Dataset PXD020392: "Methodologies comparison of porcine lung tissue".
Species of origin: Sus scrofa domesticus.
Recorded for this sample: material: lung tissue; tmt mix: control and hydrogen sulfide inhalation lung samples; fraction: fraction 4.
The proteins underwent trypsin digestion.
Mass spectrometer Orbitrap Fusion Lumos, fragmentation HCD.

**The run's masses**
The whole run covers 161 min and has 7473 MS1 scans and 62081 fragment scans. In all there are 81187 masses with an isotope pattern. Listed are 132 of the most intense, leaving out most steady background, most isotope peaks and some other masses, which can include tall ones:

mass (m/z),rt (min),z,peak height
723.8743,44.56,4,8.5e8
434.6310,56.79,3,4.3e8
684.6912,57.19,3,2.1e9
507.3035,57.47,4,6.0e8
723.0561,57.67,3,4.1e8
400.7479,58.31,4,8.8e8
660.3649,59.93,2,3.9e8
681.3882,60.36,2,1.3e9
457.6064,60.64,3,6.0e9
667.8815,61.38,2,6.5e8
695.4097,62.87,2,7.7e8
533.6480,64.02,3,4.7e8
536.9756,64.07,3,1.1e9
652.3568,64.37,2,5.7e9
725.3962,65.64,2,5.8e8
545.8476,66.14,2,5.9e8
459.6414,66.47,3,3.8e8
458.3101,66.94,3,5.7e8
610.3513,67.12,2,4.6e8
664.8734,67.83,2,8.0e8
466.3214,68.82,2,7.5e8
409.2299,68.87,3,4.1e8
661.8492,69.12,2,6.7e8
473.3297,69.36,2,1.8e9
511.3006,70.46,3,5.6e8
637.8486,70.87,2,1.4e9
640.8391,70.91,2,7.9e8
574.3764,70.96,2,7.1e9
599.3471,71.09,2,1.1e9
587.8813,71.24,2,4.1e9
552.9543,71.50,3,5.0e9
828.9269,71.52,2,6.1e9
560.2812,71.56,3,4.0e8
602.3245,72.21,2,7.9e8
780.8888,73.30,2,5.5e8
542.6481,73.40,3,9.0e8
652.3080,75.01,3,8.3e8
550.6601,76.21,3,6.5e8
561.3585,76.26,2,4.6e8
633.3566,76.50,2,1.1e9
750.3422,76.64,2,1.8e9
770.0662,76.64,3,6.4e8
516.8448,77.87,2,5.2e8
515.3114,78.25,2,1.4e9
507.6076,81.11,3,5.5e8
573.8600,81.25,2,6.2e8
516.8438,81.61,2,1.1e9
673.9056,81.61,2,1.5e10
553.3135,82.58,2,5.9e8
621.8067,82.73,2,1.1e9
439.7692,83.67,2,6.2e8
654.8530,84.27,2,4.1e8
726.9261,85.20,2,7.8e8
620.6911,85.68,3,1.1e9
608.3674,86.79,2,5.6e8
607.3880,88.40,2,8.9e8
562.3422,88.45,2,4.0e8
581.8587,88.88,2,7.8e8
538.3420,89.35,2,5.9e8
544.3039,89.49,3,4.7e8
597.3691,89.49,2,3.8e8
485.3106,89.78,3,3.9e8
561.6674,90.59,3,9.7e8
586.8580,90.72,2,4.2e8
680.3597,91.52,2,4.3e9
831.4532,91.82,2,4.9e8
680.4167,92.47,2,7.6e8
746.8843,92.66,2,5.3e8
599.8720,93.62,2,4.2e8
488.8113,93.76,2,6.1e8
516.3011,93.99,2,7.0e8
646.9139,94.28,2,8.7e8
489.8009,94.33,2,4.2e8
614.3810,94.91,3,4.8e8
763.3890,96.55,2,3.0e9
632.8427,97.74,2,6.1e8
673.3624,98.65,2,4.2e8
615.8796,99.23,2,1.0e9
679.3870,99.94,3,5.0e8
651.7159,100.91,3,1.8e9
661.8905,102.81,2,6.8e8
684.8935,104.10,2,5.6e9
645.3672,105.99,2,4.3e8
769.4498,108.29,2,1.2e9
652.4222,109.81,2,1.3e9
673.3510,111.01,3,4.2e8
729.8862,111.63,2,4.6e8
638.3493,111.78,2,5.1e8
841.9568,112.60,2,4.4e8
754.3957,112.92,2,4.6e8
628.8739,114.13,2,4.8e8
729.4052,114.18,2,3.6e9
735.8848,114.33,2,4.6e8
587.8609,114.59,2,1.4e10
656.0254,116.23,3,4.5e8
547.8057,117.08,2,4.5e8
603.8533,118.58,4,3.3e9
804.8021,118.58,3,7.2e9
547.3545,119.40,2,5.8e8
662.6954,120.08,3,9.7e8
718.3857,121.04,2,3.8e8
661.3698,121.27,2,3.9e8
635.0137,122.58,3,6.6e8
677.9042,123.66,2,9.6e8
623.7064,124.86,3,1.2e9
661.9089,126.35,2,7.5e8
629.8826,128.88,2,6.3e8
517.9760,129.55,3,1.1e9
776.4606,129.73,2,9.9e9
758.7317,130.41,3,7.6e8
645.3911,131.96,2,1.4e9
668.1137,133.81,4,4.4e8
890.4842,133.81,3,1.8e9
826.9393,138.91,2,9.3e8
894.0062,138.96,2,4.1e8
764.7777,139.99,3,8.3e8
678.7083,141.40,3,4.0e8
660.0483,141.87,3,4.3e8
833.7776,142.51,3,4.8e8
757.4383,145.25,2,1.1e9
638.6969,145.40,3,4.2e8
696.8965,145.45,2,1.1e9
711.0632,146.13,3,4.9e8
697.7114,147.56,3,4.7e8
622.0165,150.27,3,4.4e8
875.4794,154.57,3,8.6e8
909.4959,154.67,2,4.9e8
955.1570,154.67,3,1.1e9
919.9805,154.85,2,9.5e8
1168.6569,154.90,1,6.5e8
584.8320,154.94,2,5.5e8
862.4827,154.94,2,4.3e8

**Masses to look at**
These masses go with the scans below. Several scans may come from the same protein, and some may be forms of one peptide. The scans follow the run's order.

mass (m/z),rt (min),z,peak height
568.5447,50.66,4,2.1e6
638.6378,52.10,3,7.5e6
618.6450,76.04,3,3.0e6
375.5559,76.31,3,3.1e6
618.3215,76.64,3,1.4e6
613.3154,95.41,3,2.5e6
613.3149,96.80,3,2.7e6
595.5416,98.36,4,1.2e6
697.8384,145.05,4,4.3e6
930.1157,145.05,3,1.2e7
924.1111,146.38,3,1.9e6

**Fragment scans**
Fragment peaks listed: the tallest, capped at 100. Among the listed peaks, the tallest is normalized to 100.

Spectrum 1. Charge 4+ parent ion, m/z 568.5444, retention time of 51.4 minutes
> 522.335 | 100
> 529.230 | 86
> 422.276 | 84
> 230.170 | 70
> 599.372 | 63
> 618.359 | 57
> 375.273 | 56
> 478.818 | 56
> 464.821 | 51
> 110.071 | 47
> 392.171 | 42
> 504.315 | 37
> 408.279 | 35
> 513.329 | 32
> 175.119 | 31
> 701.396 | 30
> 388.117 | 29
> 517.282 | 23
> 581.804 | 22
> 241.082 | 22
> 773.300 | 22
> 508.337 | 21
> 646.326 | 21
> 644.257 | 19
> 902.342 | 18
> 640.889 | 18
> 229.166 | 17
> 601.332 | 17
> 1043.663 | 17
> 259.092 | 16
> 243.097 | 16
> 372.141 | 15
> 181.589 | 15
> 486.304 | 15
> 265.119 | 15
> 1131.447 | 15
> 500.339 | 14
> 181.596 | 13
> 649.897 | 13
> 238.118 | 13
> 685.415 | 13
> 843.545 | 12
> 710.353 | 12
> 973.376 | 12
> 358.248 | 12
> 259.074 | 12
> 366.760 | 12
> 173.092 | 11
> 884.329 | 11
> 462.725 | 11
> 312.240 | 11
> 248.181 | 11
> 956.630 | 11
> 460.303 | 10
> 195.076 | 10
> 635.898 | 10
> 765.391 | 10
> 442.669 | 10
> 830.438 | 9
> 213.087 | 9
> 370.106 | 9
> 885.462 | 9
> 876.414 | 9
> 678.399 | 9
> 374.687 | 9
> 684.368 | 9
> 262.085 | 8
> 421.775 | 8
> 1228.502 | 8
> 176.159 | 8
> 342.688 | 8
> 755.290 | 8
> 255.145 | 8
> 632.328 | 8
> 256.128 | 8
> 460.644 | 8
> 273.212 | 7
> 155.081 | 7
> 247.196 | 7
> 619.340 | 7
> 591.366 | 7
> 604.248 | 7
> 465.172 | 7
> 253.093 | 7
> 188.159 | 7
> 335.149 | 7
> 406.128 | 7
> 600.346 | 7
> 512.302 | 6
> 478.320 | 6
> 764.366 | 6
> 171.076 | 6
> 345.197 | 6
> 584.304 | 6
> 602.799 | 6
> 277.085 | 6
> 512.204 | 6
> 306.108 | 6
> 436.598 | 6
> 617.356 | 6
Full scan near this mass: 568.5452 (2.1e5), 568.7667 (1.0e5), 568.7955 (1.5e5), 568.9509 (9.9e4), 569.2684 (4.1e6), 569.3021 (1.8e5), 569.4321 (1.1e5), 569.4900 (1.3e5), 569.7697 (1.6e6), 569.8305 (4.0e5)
First choice: [TMT6plex]-K[TMT6plex]AGQLSPGTAEEDHGC[Carbamidomethyl]R
Probability correct: 99%
Protein: C-type mannose receptor 2 (A0A480YGB5)
Assigned peaks: 110.071 [immonium H] | 155.081 [int. PG] | 173.092 [int. TA] | 175.119 [y_1] | 230.170 [intact tag] | 238.118 [int. PGT-H2O] | 241.082 [int. EE-H2O] | 253.093 [int. DH] | 256.128 [int. PGT] | 259.092 [int. EE] | 265.119 [y_4++] | 335.149 [y_2] | 358.248 [b_3++] | 392.171 [y_3] | 422.276 [b_4++] | 442.669 [y_7-H2O++] | 478.818 [b_5++] | 512.204 [y_4-NH3] | 513.329 [b_6-H2O++] | 522.335 [b_6++] | 529.230 [y_4] | 599.372 [b_8++] | 640.889 [b_9-H2O++] | 644.257 [y_5] | 649.897 [b_9++] | 685.415 [b_10++] | 755.290 [y_6-H2O] | 773.300 [y_6] | 843.545 [b_4] | 884.329 [y_7-H2O] | 902.342 [y_7] | 956.630 [b_5] | 973.376 [y_8] | 1043.663 [b_6] | 1131.447 [y_10] | 1228.502 [y_11]

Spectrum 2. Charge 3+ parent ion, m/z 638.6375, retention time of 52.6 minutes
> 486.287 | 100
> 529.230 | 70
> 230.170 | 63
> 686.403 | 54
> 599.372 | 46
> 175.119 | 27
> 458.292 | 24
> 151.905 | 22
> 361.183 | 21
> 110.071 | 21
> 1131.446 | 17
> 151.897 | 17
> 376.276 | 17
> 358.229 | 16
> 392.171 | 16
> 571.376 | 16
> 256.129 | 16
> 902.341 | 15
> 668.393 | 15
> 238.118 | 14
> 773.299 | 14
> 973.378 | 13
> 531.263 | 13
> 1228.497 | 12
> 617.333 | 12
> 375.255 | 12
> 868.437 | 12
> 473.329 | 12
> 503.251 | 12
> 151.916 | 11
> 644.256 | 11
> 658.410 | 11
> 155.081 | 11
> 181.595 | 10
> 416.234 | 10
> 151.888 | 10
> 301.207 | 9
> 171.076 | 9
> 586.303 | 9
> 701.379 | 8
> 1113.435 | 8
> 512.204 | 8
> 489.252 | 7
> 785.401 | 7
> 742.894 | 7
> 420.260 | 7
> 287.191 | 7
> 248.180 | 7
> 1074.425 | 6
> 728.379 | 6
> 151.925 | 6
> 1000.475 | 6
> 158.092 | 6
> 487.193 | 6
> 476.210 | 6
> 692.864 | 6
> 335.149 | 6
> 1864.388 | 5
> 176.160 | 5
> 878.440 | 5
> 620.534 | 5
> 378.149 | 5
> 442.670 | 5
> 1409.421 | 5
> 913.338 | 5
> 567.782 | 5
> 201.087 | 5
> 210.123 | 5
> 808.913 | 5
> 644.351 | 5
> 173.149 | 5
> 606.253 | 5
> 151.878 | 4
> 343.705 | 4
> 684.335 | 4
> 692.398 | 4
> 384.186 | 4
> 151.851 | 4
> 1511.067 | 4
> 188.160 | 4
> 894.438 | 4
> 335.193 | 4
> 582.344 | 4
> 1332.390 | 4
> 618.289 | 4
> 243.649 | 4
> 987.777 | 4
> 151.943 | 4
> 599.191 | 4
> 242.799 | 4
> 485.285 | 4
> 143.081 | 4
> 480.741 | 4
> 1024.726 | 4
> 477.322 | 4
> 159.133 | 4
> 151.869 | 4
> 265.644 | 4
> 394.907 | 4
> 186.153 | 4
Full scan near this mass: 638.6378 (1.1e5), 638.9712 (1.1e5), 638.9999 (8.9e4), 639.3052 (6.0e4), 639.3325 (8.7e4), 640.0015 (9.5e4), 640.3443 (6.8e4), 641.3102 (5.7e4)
Compared with scan 1, the neutral mass is about 357.26 Da lighter. Recurring here: scan 1's y_3, y_4, y_5, y_6, y_7, y_8, y_10 and y_11. Shifted by that mass: that scan's b_4 to 486.287 (b_3 here), b_5 to 599.372 (b_4 here), b_6 to 686.403 (b_5 here).
First choice: [TMT6plex]-AGQLSPGTAEEDHGC[Carbamidomethyl]R
Probability correct: 99%
Protein: C-type mannose receptor 2 (A0A480YGB5)
Assigned peaks: 110.071 [immonium H] | 155.081 [int. PG] | 158.092 [y_1-NH3] | 175.119 [y_1] | 201.087 [int. AE] | 230.170 [intact tag] | 238.118 [int. PGT-H2O] | 256.129 [int. PGT] | 301.207 [b_1] | 335.149 [y_2] | 358.229 [b_2] | 378.149 [y_6-H2O++] | 392.171 [y_3] | 442.670 [y_7-H2O++] | 458.292 [a_3] | 486.287 [b_3] | 487.193 [y_8++] | 512.204 [y_4-NH3] | 529.230 [y_4] | 571.376 [a_4] | 582.344 [b_4-NH3] | 599.372 [b_4] | 644.256 [y_5] | 658.410 [a_5] | 668.393 [b_5-H2O] | 686.403 [b_5] | 773.299 [y_6] | 902.341 [y_7] | 973.378 [y_8] | 1074.425 [y_9] | 1113.435 [y_10-H2O] | 1131.446 [y_10] | 1228.497 [y_11]

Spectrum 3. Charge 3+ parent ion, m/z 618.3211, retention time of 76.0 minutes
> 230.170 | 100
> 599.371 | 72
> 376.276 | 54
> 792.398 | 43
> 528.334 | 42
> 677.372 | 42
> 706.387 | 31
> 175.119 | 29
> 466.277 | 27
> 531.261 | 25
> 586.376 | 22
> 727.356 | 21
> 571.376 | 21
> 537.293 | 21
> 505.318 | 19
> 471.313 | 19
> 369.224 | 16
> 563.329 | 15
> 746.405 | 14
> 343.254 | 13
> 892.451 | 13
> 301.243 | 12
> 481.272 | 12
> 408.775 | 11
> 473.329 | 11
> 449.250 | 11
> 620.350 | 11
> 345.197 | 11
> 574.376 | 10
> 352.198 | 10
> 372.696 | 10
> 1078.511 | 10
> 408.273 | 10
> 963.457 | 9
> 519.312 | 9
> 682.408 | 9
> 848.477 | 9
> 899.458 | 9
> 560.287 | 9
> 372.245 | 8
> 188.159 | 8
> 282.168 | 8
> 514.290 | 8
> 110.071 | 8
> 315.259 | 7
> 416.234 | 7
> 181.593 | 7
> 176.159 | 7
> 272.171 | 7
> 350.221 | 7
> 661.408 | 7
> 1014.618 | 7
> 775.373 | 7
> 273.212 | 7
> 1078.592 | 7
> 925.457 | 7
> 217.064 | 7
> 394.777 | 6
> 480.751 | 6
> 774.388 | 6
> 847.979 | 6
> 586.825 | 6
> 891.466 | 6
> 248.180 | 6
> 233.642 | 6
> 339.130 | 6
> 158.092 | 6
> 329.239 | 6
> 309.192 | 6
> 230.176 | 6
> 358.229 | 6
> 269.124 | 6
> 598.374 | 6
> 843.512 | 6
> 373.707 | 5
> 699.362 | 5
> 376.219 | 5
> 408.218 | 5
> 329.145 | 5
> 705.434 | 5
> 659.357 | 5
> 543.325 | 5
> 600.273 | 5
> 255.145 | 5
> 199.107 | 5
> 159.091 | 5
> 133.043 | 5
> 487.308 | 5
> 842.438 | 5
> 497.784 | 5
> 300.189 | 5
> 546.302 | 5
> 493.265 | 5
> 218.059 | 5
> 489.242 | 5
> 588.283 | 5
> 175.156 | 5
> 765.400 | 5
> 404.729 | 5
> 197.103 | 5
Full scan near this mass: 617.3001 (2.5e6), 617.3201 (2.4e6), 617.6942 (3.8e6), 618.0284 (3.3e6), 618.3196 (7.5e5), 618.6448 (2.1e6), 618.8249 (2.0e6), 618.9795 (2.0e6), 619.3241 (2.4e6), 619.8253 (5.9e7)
First choice: [TMT6plex]-LQGAM[Oxidation]C[Carbamidomethyl]GVNGGPPPPR
Probability correct: 90%
Protein: C-type mannose receptor 2 (A0A480YGB5)
Assigned peaks: 133.043 [immonium C(cam)] | 158.092 [y_1-NH3] | 175.119 [y_1] | 230.170 [intact tag] | 233.642 [y_4++] | 255.145 [y_2-NH3] | 272.171 [y_2] | 282.168 [y_5++] | 315.259 [a_1] | 343.254 [b_1] | 352.198 [y_3-NH3] | 369.224 [y_3] | 449.250 [y_4-NH3] | 466.277 [y_4] | 471.313 [b_2] | 528.334 [b_3] | 546.302 [y_5-NH3] | 563.329 [y_5] | 571.376 [a_4] | 599.371 [b_4] | 620.350 [y_6] | 677.372 [y_7] | 682.408 [b_5-CH4SO] | 746.405 [b_5] | 774.388 [y_8-NH3] | 842.438 [b_6-CH4SO] | 899.458 [b_7-CH4SO] | 963.457 [b_7]

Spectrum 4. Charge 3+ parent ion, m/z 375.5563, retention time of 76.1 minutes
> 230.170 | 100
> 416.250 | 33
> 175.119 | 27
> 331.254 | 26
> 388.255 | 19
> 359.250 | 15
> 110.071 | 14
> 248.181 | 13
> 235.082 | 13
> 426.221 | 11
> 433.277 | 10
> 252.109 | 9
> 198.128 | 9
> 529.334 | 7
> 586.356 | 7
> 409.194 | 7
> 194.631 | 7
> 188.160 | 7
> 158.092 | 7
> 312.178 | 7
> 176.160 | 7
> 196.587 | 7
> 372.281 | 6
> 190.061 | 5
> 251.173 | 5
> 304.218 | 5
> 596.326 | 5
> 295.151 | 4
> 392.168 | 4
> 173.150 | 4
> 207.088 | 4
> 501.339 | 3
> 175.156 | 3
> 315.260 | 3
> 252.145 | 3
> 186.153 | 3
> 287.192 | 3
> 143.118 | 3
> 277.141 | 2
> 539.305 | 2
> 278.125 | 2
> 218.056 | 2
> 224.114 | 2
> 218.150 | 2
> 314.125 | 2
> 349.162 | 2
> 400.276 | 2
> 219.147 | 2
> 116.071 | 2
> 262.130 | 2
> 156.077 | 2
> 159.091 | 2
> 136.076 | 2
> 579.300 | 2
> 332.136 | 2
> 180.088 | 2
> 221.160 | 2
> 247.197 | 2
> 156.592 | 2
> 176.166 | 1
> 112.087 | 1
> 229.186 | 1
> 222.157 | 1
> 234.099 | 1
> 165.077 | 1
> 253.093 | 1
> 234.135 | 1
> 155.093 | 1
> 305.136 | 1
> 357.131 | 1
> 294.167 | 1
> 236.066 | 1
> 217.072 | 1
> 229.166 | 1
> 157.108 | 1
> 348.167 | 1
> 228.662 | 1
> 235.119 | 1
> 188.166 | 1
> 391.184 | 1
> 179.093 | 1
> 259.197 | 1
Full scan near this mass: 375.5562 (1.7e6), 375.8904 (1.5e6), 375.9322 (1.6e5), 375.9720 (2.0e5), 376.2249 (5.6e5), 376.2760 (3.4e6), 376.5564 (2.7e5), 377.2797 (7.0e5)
First choice: [TMT6plex]-WIGLNHR
Probability correct: 99%
Protein: C-type mannose receptor 2 (A0A480YGB5)
Assigned peaks: 110.071 [immonium H] | 112.087 [immonium R-NH3] | 156.592 [y_2++] | 157.108 [y_1-H2O] | 158.092 [y_1-NH3] | 159.091 [immonium W] | 175.119 [y_1] | 230.170 [intact tag] | 294.167 [y_2-H2O] | 295.151 [y_2-NH3] | 312.178 [y_2] | 388.255 [a_1] | 409.194 [y_3-NH3] | 416.250 [b_1] | 426.221 [y_3] | 501.339 [a_2] | 529.334 [b_2] | 539.305 [y_4] | 579.300 [y_5-NH3] | 586.356 [b_3] | 596.326 [y_5]

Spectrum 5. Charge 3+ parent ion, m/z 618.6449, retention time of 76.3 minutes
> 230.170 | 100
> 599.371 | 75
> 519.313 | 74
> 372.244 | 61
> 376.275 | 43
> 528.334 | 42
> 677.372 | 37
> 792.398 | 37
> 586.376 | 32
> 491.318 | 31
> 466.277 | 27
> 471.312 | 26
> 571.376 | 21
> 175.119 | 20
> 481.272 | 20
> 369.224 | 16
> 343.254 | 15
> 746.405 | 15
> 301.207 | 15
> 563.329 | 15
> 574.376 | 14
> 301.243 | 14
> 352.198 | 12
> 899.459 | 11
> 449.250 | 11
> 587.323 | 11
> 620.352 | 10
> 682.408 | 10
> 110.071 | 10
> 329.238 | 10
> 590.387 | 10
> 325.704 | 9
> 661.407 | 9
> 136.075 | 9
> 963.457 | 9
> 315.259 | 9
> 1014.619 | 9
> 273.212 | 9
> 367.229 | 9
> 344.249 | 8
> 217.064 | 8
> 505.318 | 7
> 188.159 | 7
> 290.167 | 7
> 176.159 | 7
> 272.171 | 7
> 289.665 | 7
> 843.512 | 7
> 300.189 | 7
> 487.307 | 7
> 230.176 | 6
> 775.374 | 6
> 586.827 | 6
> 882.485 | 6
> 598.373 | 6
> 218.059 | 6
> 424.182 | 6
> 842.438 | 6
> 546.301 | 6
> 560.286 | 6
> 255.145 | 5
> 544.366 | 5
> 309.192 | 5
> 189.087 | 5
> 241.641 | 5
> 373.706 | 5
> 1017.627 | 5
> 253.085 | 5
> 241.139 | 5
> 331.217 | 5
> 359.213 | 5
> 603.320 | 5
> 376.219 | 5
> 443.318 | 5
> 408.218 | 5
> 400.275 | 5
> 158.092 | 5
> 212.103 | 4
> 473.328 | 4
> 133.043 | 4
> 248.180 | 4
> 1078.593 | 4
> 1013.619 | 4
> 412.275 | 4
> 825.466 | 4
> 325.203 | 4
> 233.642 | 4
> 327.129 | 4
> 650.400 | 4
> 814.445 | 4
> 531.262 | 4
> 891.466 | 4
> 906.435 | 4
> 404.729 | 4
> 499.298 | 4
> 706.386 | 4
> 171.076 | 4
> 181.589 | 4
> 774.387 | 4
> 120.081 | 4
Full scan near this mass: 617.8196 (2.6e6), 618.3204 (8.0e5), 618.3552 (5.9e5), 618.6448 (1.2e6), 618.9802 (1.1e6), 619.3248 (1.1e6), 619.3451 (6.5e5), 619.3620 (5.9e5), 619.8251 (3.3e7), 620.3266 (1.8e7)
Against scan 3, the neutral mass is about 0.97 Da heavier. Recurring here: scan 3's y_1, y_2, y_3, y_4, y_4++, y_5, y_6 and y_7.
First choice: [TMT6plex]-LQGAM[Oxidation]C[Carbamidomethyl]GVN[Deamidated]GGPPPPR
Probability correct: 99%
Protein: C-type mannose receptor 2 (A0A480YGB5)
Assigned peaks: 133.043 [immonium C(cam)] | 158.092 [y_1-NH3] | 175.119 [y_1] | 212.103 [int. GGP] | 230.170 [intact tag] | 233.642 [y_4++] | 255.145 [y_2-NH3] | 272.171 [y_2] | 315.259 [a_1] | 327.129 [int. N[Deamidated]GGP] | 343.254 [b_1] | 352.198 [y_3-NH3] | 369.224 [y_3] | 443.318 [a_2] | 449.250 [y_4-NH3] | 466.277 [y_4] | 471.312 [b_2] | 528.334 [b_3] | 546.301 [y_5-NH3] | 563.329 [y_5] | 571.376 [a_4] | 599.371 [b_4] | 603.320 [y_6-NH3] | 620.352 [y_6] | 677.372 [y_7] | 682.408 [b_5-CH4SO] | 746.405 [b_5] | 775.374 [y_8-NH3] | 792.398 [y_8] | 842.438 [b_6-CH4SO] | 891.466 [y_9] | 899.459 [b_7-CH4SO] | 906.435 [b_6] | 963.457 [b_7]

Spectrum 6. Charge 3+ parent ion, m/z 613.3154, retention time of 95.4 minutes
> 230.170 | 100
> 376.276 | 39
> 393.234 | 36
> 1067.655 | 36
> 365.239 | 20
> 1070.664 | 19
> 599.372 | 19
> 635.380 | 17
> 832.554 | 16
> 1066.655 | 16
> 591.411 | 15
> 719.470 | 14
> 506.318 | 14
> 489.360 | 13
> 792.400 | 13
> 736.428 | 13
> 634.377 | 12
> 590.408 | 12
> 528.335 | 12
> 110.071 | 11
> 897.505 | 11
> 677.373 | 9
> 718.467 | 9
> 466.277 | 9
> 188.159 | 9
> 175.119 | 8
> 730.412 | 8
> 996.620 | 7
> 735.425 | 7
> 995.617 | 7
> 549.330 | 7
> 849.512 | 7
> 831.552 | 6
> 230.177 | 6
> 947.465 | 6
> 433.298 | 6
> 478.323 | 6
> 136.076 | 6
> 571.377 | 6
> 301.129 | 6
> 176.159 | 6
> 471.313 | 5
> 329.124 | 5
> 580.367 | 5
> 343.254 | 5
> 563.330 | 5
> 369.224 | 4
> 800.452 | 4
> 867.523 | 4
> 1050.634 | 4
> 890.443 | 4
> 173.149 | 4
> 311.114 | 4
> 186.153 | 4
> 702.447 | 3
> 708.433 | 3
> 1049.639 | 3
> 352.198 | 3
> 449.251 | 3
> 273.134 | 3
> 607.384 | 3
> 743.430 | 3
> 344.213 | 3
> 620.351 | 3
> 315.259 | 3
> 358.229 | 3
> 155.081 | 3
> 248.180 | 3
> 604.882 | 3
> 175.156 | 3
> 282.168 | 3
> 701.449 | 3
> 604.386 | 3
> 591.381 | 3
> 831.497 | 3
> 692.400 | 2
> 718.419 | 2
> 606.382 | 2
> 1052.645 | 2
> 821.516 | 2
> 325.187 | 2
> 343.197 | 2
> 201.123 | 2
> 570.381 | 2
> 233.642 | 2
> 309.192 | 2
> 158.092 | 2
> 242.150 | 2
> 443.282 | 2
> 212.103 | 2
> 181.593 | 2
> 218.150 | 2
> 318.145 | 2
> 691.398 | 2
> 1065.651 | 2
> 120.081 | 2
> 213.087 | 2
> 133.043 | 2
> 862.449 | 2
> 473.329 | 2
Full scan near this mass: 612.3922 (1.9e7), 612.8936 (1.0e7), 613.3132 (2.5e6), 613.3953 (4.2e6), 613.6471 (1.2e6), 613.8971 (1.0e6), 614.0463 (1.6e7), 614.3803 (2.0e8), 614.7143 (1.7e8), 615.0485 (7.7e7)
Compared with scan 5, the neutral mass is about 15.99 Da lighter. Recurring here: scan 5's y_1, y_3, y_4, y_4++, y_5, y_6, y_7 and y_8. Shifted by that mass: that scan's b_5 to 730.412, b_6 to 890.443, b_7 to 947.465.
First choice: [TMT6plex]-LQGAMC[Carbamidomethyl]GVN[Deamidated]GGPPPPR
Probability correct: 90%
Protein: C-type mannose receptor 2 (A0A480YGB5)
Assigned peaks: 133.043 [immonium C(cam)] | 158.092 [y_1-NH3] | 175.119 [y_1] | 230.170 [intact tag] | 233.642 [y_4++] | 282.168 [y_5++] | 315.259 [a_1] | 343.254 [b_1] | 352.198 [y_3-NH3] | 369.224 [y_3] | 449.251 [y_4-NH3] | 466.277 [y_4] | 471.313 [b_2] | 528.335 [b_3] | 563.330 [y_5] | 571.377 [a_4] | 599.372 [b_4] | 620.351 [y_6] | 677.373 [y_7] | 730.412 [b_5] | 792.400 [y_8] | 862.449 [a_6] | 890.443 [b_6] | 947.465 [b_7]

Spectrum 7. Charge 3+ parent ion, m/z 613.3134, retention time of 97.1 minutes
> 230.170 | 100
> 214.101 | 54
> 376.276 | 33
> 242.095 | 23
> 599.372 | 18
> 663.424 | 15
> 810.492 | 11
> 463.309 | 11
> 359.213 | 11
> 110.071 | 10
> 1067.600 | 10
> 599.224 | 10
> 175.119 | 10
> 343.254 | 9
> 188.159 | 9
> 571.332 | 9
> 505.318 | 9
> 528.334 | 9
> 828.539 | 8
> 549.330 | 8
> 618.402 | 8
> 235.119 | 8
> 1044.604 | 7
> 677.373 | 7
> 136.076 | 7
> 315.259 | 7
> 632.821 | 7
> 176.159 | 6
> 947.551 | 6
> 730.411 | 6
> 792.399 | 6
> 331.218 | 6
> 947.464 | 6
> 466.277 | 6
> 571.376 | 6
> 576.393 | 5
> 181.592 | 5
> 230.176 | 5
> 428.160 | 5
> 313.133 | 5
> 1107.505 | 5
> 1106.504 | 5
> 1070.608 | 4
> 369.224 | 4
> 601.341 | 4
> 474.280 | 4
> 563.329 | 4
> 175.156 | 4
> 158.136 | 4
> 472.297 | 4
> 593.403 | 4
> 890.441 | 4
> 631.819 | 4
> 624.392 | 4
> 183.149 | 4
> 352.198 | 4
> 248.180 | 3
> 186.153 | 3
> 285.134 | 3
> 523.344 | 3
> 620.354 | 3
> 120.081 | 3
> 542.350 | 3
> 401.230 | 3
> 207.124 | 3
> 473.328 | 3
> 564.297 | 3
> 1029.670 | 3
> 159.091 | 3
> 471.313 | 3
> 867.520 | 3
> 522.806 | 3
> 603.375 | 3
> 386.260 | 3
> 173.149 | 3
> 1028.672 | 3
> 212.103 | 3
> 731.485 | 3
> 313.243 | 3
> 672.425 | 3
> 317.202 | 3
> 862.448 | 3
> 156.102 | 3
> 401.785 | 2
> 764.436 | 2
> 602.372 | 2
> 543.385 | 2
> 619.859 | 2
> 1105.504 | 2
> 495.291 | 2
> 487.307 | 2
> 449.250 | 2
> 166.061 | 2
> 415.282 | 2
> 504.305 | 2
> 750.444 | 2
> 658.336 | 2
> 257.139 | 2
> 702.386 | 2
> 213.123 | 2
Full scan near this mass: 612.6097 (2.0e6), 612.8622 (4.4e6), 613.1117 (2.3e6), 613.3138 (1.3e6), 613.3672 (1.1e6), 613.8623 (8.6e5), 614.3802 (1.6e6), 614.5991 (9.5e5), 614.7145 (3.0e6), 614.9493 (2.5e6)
Same precursor as scan 6, but 2 min later. The peaks in common include scan 6's b_7, y_1, y_3, y_4, y_5, y_6, y_7 and y_8.
First choice: [TMT6plex]-LQGAMC[Carbamidomethyl]GVN[Deamidated]GGPPPPR
Probability correct: 90%
Protein: C-type mannose receptor 2 (A0A480YGB5)
Assigned peaks: 175.119 [y_1] | 230.170 [intact tag] | 315.259 [a_1] | 343.254 [b_1] | 352.198 [y_3-NH3] | 369.224 [y_3] | 449.250 [y_4-NH3] | 466.277 [y_4] | 471.313 [b_2] | 528.334 [b_3] | 563.329 [y_5] | 571.376 [a_4] | 599.372 [b_4] | 620.354 [y_6] | 677.373 [y_7] | 730.411 [b_5] | 792.399 [y_8] | 862.448 [a_6] | 890.441 [b_6] | 947.464 [b_7]

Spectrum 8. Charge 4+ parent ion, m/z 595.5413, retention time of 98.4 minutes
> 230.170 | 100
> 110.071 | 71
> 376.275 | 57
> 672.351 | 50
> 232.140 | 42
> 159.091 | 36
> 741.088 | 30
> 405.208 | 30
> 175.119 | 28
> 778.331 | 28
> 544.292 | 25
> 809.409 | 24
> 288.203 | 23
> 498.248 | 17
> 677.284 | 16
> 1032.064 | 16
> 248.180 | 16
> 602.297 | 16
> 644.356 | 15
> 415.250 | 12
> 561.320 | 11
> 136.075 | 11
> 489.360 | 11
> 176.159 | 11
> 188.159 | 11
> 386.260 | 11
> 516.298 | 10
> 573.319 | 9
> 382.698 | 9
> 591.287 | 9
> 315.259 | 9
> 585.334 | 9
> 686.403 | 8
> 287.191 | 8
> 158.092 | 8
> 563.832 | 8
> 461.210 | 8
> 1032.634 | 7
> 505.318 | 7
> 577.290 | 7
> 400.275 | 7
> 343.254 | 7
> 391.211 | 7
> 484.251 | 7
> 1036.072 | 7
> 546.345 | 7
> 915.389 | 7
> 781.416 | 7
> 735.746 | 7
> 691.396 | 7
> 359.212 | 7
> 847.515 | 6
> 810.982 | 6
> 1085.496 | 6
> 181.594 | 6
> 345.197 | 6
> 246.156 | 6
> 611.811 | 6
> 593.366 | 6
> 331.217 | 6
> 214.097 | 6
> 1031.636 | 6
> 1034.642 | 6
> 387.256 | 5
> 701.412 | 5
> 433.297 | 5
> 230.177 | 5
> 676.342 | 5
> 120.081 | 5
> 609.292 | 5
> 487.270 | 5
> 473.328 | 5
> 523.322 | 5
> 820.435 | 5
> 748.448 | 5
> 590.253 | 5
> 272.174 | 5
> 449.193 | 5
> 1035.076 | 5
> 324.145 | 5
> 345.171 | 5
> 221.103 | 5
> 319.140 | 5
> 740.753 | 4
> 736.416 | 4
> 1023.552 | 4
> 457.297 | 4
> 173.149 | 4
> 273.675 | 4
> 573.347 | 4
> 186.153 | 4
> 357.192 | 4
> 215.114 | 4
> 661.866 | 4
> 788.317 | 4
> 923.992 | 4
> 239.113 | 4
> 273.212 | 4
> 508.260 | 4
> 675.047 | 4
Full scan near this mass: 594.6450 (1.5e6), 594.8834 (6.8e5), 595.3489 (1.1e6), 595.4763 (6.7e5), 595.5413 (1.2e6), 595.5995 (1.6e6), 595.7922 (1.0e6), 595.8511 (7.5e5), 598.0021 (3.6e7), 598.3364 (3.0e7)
First choice: [TMT6plex]-GQEQHWWIGLHTSENDGR
Probability correct: 99%
Protein: C-type mannose receptor 2 (A0A480YGB5)
Assigned peaks: 110.071 [immonium H] | 158.092 [y_1-NH3] | 159.091 [immonium W] | 175.119 [y_1] | 215.114 [y_2-NH3] | 230.170 [intact tag] | 232.140 [y_2] | 287.191 [b_1] | 357.192 [int. WIG] | 387.256 [a_2] | 405.208 [b_5++] | 415.250 [b_2] | 449.193 [y_8-H2O++] | 461.210 [y_4] | 498.248 [b_6++] | 516.298 [a_3] | 544.292 [b_3] | 590.253 [y_5] | 591.287 [b_7++] | 644.356 [a_4] | 672.351 [b_4] | 676.342 [b_9++] | 677.284 [y_6] | 778.331 [y_7] | 781.416 [a_5] | 809.409 [b_5] | 915.389 [y_8] | 1085.496 [y_10]

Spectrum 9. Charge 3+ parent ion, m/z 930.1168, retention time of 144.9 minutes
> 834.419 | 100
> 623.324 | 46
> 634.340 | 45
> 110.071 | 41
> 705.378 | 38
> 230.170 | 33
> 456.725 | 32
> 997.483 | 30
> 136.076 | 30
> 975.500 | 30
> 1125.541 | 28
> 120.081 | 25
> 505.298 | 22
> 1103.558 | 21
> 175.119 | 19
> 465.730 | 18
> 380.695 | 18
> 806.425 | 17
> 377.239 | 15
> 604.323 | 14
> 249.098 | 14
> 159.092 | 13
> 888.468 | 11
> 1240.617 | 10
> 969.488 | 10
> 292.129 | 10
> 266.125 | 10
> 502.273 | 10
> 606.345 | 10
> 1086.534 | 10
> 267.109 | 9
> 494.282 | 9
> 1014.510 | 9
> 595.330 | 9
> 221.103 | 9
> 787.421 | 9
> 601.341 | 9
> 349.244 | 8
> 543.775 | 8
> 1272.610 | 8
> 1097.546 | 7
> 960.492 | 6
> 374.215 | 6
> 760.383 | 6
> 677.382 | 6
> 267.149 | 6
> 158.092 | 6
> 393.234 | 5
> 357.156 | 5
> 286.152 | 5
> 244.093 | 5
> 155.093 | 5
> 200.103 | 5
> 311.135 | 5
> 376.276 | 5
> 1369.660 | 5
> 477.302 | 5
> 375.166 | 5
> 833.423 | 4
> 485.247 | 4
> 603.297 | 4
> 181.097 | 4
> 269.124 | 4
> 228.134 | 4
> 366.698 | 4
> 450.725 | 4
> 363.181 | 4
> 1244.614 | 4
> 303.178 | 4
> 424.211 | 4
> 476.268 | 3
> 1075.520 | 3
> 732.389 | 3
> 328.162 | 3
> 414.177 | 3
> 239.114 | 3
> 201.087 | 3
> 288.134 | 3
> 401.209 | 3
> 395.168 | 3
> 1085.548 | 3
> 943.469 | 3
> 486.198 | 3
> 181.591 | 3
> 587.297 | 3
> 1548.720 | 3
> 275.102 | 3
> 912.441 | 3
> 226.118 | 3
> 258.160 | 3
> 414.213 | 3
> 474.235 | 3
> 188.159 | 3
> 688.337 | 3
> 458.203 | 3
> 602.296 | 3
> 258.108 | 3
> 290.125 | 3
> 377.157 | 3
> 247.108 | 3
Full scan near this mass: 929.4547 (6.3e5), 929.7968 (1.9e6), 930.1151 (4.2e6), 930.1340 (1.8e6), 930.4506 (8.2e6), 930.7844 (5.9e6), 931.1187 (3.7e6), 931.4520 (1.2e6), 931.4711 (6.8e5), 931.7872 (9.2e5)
First choice: [TMT6plex]-FQEAEYQFFEHQSTWVQAQR
Probability correct: 99%
Protein: C-type mannose receptor 2 (A0A480YGB5)
Assigned peaks: 110.071 [immonium H] | 120.081 [immonium F] | 136.076 [immonium Y] | 158.092 [y_1-NH3] | 159.092 [immonium W] | 175.119 [y_1] | 200.103 [int. QA] | 201.087 [int. EA] | 228.134 [int. VQ] | 230.170 [intact tag] | 239.114 [int. EH-CO] | 249.098 [int. EH-H2O] | 258.108 [int. QE] | 266.125 [int. HQ] | 267.109 [int. EH] | 286.152 [y_2-NH3] | 288.134 [int. TW] | 292.129 [int. YQ] | 303.178 [y_2] | 328.162 [int. QAQ] | 349.244 [a_1] | 357.156 [int. STW-H2O] | 374.215 [y_3] | 375.166 [int. STW] | 377.157 [int. EHQ-H2O] | 377.239 [b_1] | 395.168 [int. EHQ] | 414.177 [int. FEH] | 414.213 [int. WVQ] | 474.235 [int. STWV] | 477.302 [a_2] | 485.247 [y_4-NH3] | 502.273 [y_4] | 505.298 [b_2] | 543.775 [y_9-NH3++] | 601.341 [y_5] | 606.345 [a_3] | 634.340 [b_3] | 677.382 [a_4] | 705.378 [b_4] | 787.421 [y_6] | 806.425 [a_5] | 834.419 [b_5] | 888.468 [y_7] | 969.488 [a_6] | 975.500 [y_8] | 997.483 [b_6] | 1085.548 [y_9-H2O] | 1086.534 [y_9-NH3] | 1097.546 [a_7] | 1103.558 [y_9] | 1125.541 [b_7] | 1240.617 [y_10] | 1244.614 [a_8] | 1272.610 [b_8] | 1369.660 [y_11] | 1548.720 [b_10]

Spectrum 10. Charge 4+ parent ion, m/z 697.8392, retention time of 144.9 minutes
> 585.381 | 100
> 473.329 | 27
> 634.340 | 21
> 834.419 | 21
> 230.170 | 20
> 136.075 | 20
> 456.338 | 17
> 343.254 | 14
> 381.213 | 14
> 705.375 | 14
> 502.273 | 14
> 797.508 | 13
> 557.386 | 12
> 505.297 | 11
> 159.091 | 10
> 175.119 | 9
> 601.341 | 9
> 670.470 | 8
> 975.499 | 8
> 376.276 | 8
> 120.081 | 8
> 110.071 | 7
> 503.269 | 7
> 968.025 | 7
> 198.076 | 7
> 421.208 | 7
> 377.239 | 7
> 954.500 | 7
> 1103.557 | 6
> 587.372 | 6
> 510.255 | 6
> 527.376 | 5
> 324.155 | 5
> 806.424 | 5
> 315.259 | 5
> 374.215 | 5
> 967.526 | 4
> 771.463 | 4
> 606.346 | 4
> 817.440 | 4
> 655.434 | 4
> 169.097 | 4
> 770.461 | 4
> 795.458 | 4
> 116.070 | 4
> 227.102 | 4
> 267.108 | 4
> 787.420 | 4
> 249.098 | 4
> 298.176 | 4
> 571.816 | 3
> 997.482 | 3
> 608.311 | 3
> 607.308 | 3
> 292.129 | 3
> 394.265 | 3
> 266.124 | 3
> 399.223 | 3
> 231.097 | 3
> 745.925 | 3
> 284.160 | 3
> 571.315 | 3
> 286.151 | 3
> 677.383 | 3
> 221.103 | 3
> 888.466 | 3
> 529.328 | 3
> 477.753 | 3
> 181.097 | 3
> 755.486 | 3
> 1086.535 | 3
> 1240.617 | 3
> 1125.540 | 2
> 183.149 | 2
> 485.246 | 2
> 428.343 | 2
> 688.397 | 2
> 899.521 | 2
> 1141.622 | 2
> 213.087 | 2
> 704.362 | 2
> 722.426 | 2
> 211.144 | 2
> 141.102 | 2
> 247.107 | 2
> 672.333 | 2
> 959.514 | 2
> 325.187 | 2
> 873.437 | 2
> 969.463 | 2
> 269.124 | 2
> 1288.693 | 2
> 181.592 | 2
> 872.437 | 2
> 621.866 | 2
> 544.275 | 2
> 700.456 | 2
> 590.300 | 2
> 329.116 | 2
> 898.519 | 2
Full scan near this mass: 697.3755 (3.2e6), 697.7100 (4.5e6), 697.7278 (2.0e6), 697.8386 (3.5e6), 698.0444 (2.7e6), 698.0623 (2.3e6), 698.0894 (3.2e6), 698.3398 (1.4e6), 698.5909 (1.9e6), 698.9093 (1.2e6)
Same neutral mass as scan 9, at another charge and at about the same time. Shared peaks include scan 9's y_3, y_4, y_5, y_6, y_7, y_8, y_9 and y_10.
First choice: [TMT6plex]-FQEAEYQFFEHQSTWVQAQR
Probability correct: 99%
Protein: C-type mannose receptor 2 (A0A480YGB5)
Assigned peaks: 110.071 [immonium H] | 120.081 [immonium F] | 136.075 [immonium Y] | 159.091 [immonium W] | 175.119 [y_1] | 230.170 [intact tag] | 286.151 [y_2-NH3] | 374.215 [y_3] | 377.239 [b_1] | 485.246 [y_4-NH3] | 502.273 [y_4] | 505.297 [b_2] | 601.341 [y_5] | 606.346 [a_3] | 634.340 [b_3] | 677.383 [a_4] | 705.375 [b_4] | 787.420 [y_6] | 806.424 [a_5] | 834.419 [b_5] | 888.466 [y_7] | 975.499 [y_8] | 997.482 [b_6] | 1086.535 [y_9-NH3] | 1103.557 [y_9] | 1125.540 [b_7] | 1240.617 [y_10]

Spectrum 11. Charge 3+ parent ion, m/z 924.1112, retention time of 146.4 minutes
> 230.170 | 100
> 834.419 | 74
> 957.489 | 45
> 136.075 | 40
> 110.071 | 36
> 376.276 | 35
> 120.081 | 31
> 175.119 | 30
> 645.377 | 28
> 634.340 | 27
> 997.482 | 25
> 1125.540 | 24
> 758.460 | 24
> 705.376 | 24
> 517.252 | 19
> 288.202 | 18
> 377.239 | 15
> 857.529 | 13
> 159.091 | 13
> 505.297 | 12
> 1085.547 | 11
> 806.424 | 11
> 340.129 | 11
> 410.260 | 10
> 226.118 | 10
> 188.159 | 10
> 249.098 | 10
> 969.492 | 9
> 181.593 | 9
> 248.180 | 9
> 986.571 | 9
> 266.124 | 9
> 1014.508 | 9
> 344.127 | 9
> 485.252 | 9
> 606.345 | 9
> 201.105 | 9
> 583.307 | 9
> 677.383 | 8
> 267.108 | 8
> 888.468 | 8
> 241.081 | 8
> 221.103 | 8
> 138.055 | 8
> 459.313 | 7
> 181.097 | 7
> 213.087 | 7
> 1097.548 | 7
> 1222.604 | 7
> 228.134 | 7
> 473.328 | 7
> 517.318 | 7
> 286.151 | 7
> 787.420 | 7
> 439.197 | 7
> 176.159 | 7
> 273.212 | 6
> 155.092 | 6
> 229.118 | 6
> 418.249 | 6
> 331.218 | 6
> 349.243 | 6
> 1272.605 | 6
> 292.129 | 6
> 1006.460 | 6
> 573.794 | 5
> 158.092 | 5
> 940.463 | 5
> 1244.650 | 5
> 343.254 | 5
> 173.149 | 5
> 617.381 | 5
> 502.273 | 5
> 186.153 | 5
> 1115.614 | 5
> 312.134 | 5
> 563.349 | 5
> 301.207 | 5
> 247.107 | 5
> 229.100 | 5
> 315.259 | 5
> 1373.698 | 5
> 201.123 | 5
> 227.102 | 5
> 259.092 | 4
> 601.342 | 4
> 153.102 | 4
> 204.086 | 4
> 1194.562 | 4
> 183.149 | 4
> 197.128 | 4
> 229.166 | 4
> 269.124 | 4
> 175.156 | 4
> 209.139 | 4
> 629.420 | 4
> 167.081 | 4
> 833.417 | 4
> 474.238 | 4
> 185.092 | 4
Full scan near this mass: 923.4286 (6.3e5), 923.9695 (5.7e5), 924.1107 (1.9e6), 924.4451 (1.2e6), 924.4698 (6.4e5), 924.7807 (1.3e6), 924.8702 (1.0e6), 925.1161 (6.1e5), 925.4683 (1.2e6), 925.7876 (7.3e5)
Compared with scan 10, this peptide measures about 18.02 Da lighter. The peaks in common include that scan's b_5, b_6, b_7, y_1, y_4, y_5, y_6 and y_7. Moved by the same mass: scan 10's y_8 to 957.489, y_9 to 1085.547, y_10 to 1222.604.
First choice: [TMT6plex]-FQEAEYQFFEHQS[Dehydrated]TWVQAQR
Probability correct: 85%
Protein: C-type mannose receptor 2 (A0A480YGB5)
Assigned peaks: 110.071 [immonium H] | 120.081 [immonium F] | 136.075 [immonium Y] | 158.092 [y_1-NH3] | 159.091 [immonium W] | 175.119 [y_1] | 228.134 [int. VQ] | 230.170 [intact tag] | 249.098 [int. EH-H2O] | 266.124 [int. HQ] | 267.108 [int. EH] | 286.151 [y_2-NH3] | 292.129 [int. YQ] | 349.243 [a_1] | 377.239 [b_1] | 439.197 [int. YQF] | 485.252 [int. WVQA] | 502.273 [y_4] | 505.297 [b_2] | 601.342 [y_5] | 606.345 [a_3] | 634.340 [b_3] | 677.383 [a_4] | 705.376 [b_4] | 787.420 [y_6] | 806.424 [a_5] | 834.419 [b_5] | 888.468 [y_7] | 940.463 [y_8-NH3] | 957.489 [y_8] | 969.492 [a_6] | 997.482 [b_6] | 1085.547 [y_9] | 1097.548 [a_7] | 1125.540 [b_7] | 1222.604 [y_10] | 1272.605 [b_8]

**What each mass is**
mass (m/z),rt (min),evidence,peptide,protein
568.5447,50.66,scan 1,[TMT6plex]-K[TMT6plex]AGQLSPGTAEEDHGC[Carbamidomethyl]R,C-type mannose receptor 2 (A0A480YGB5)
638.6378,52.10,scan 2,[TMT6plex]-AGQLSPGTAEEDHGC[Carbamidomethyl]R,C-type mannose receptor 2 (A0A480YGB5)
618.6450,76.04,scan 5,[TMT6plex]-LQGAM[Oxidation]C[Carbamidomethyl]GVN[Deamidated]GGPPPPR,C-type mannose receptor 2 (A0A480YGB5)
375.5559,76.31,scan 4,[TMT6plex]-WIGLNHR,C-type mannose receptor 2 (A0A480YGB5)
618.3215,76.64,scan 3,[TMT6plex]-LQGAM[Oxidation]C[Carbamidomethyl]GVNGGPPPPR,C-type mannose receptor 2 (A0A480YGB5)
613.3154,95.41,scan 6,[TMT6plex]-LQGAMC[Carbamidomethyl]GVN[Deamidated]GGPPPPR,C-type mannose receptor 2 (A0A480YGB5)
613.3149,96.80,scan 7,[TMT6plex]-LQGAMC[Carbamidomethyl]GVN[Deamidated]GGPPPPR,C-type mannose receptor 2 (A0A480YGB5)
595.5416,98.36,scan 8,[TMT6plex]-GQEQHWWIGLHTSENDGR,C-type mannose receptor 2 (A0A480YGB5)
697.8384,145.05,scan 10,[TMT6plex]-FQEAEYQFFEHQSTWVQAQR,C-type mannose receptor 2 (A0A480YGB5)
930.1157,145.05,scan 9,[TMT6plex]-FQEAEYQFFEHQSTWVQAQR,C-type mannose receptor 2 (A0A480YGB5)
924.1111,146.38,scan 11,[TMT6plex]-FQEAEYQFFEHQS[Dehydrated]TWVQAQR,C-type mannose receptor 2 (A0A480YGB5)

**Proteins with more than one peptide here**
- Scans 1, 2, 3, 4, 5, 6, 7, 8, 9, 10 and 11: 6 peptides of C-type mannose receptor 2 (A0A480YGB5). These scans cover residues 512-528, 751-757, 839-858, 889-906 and 1243-1258 of its 1485 residues.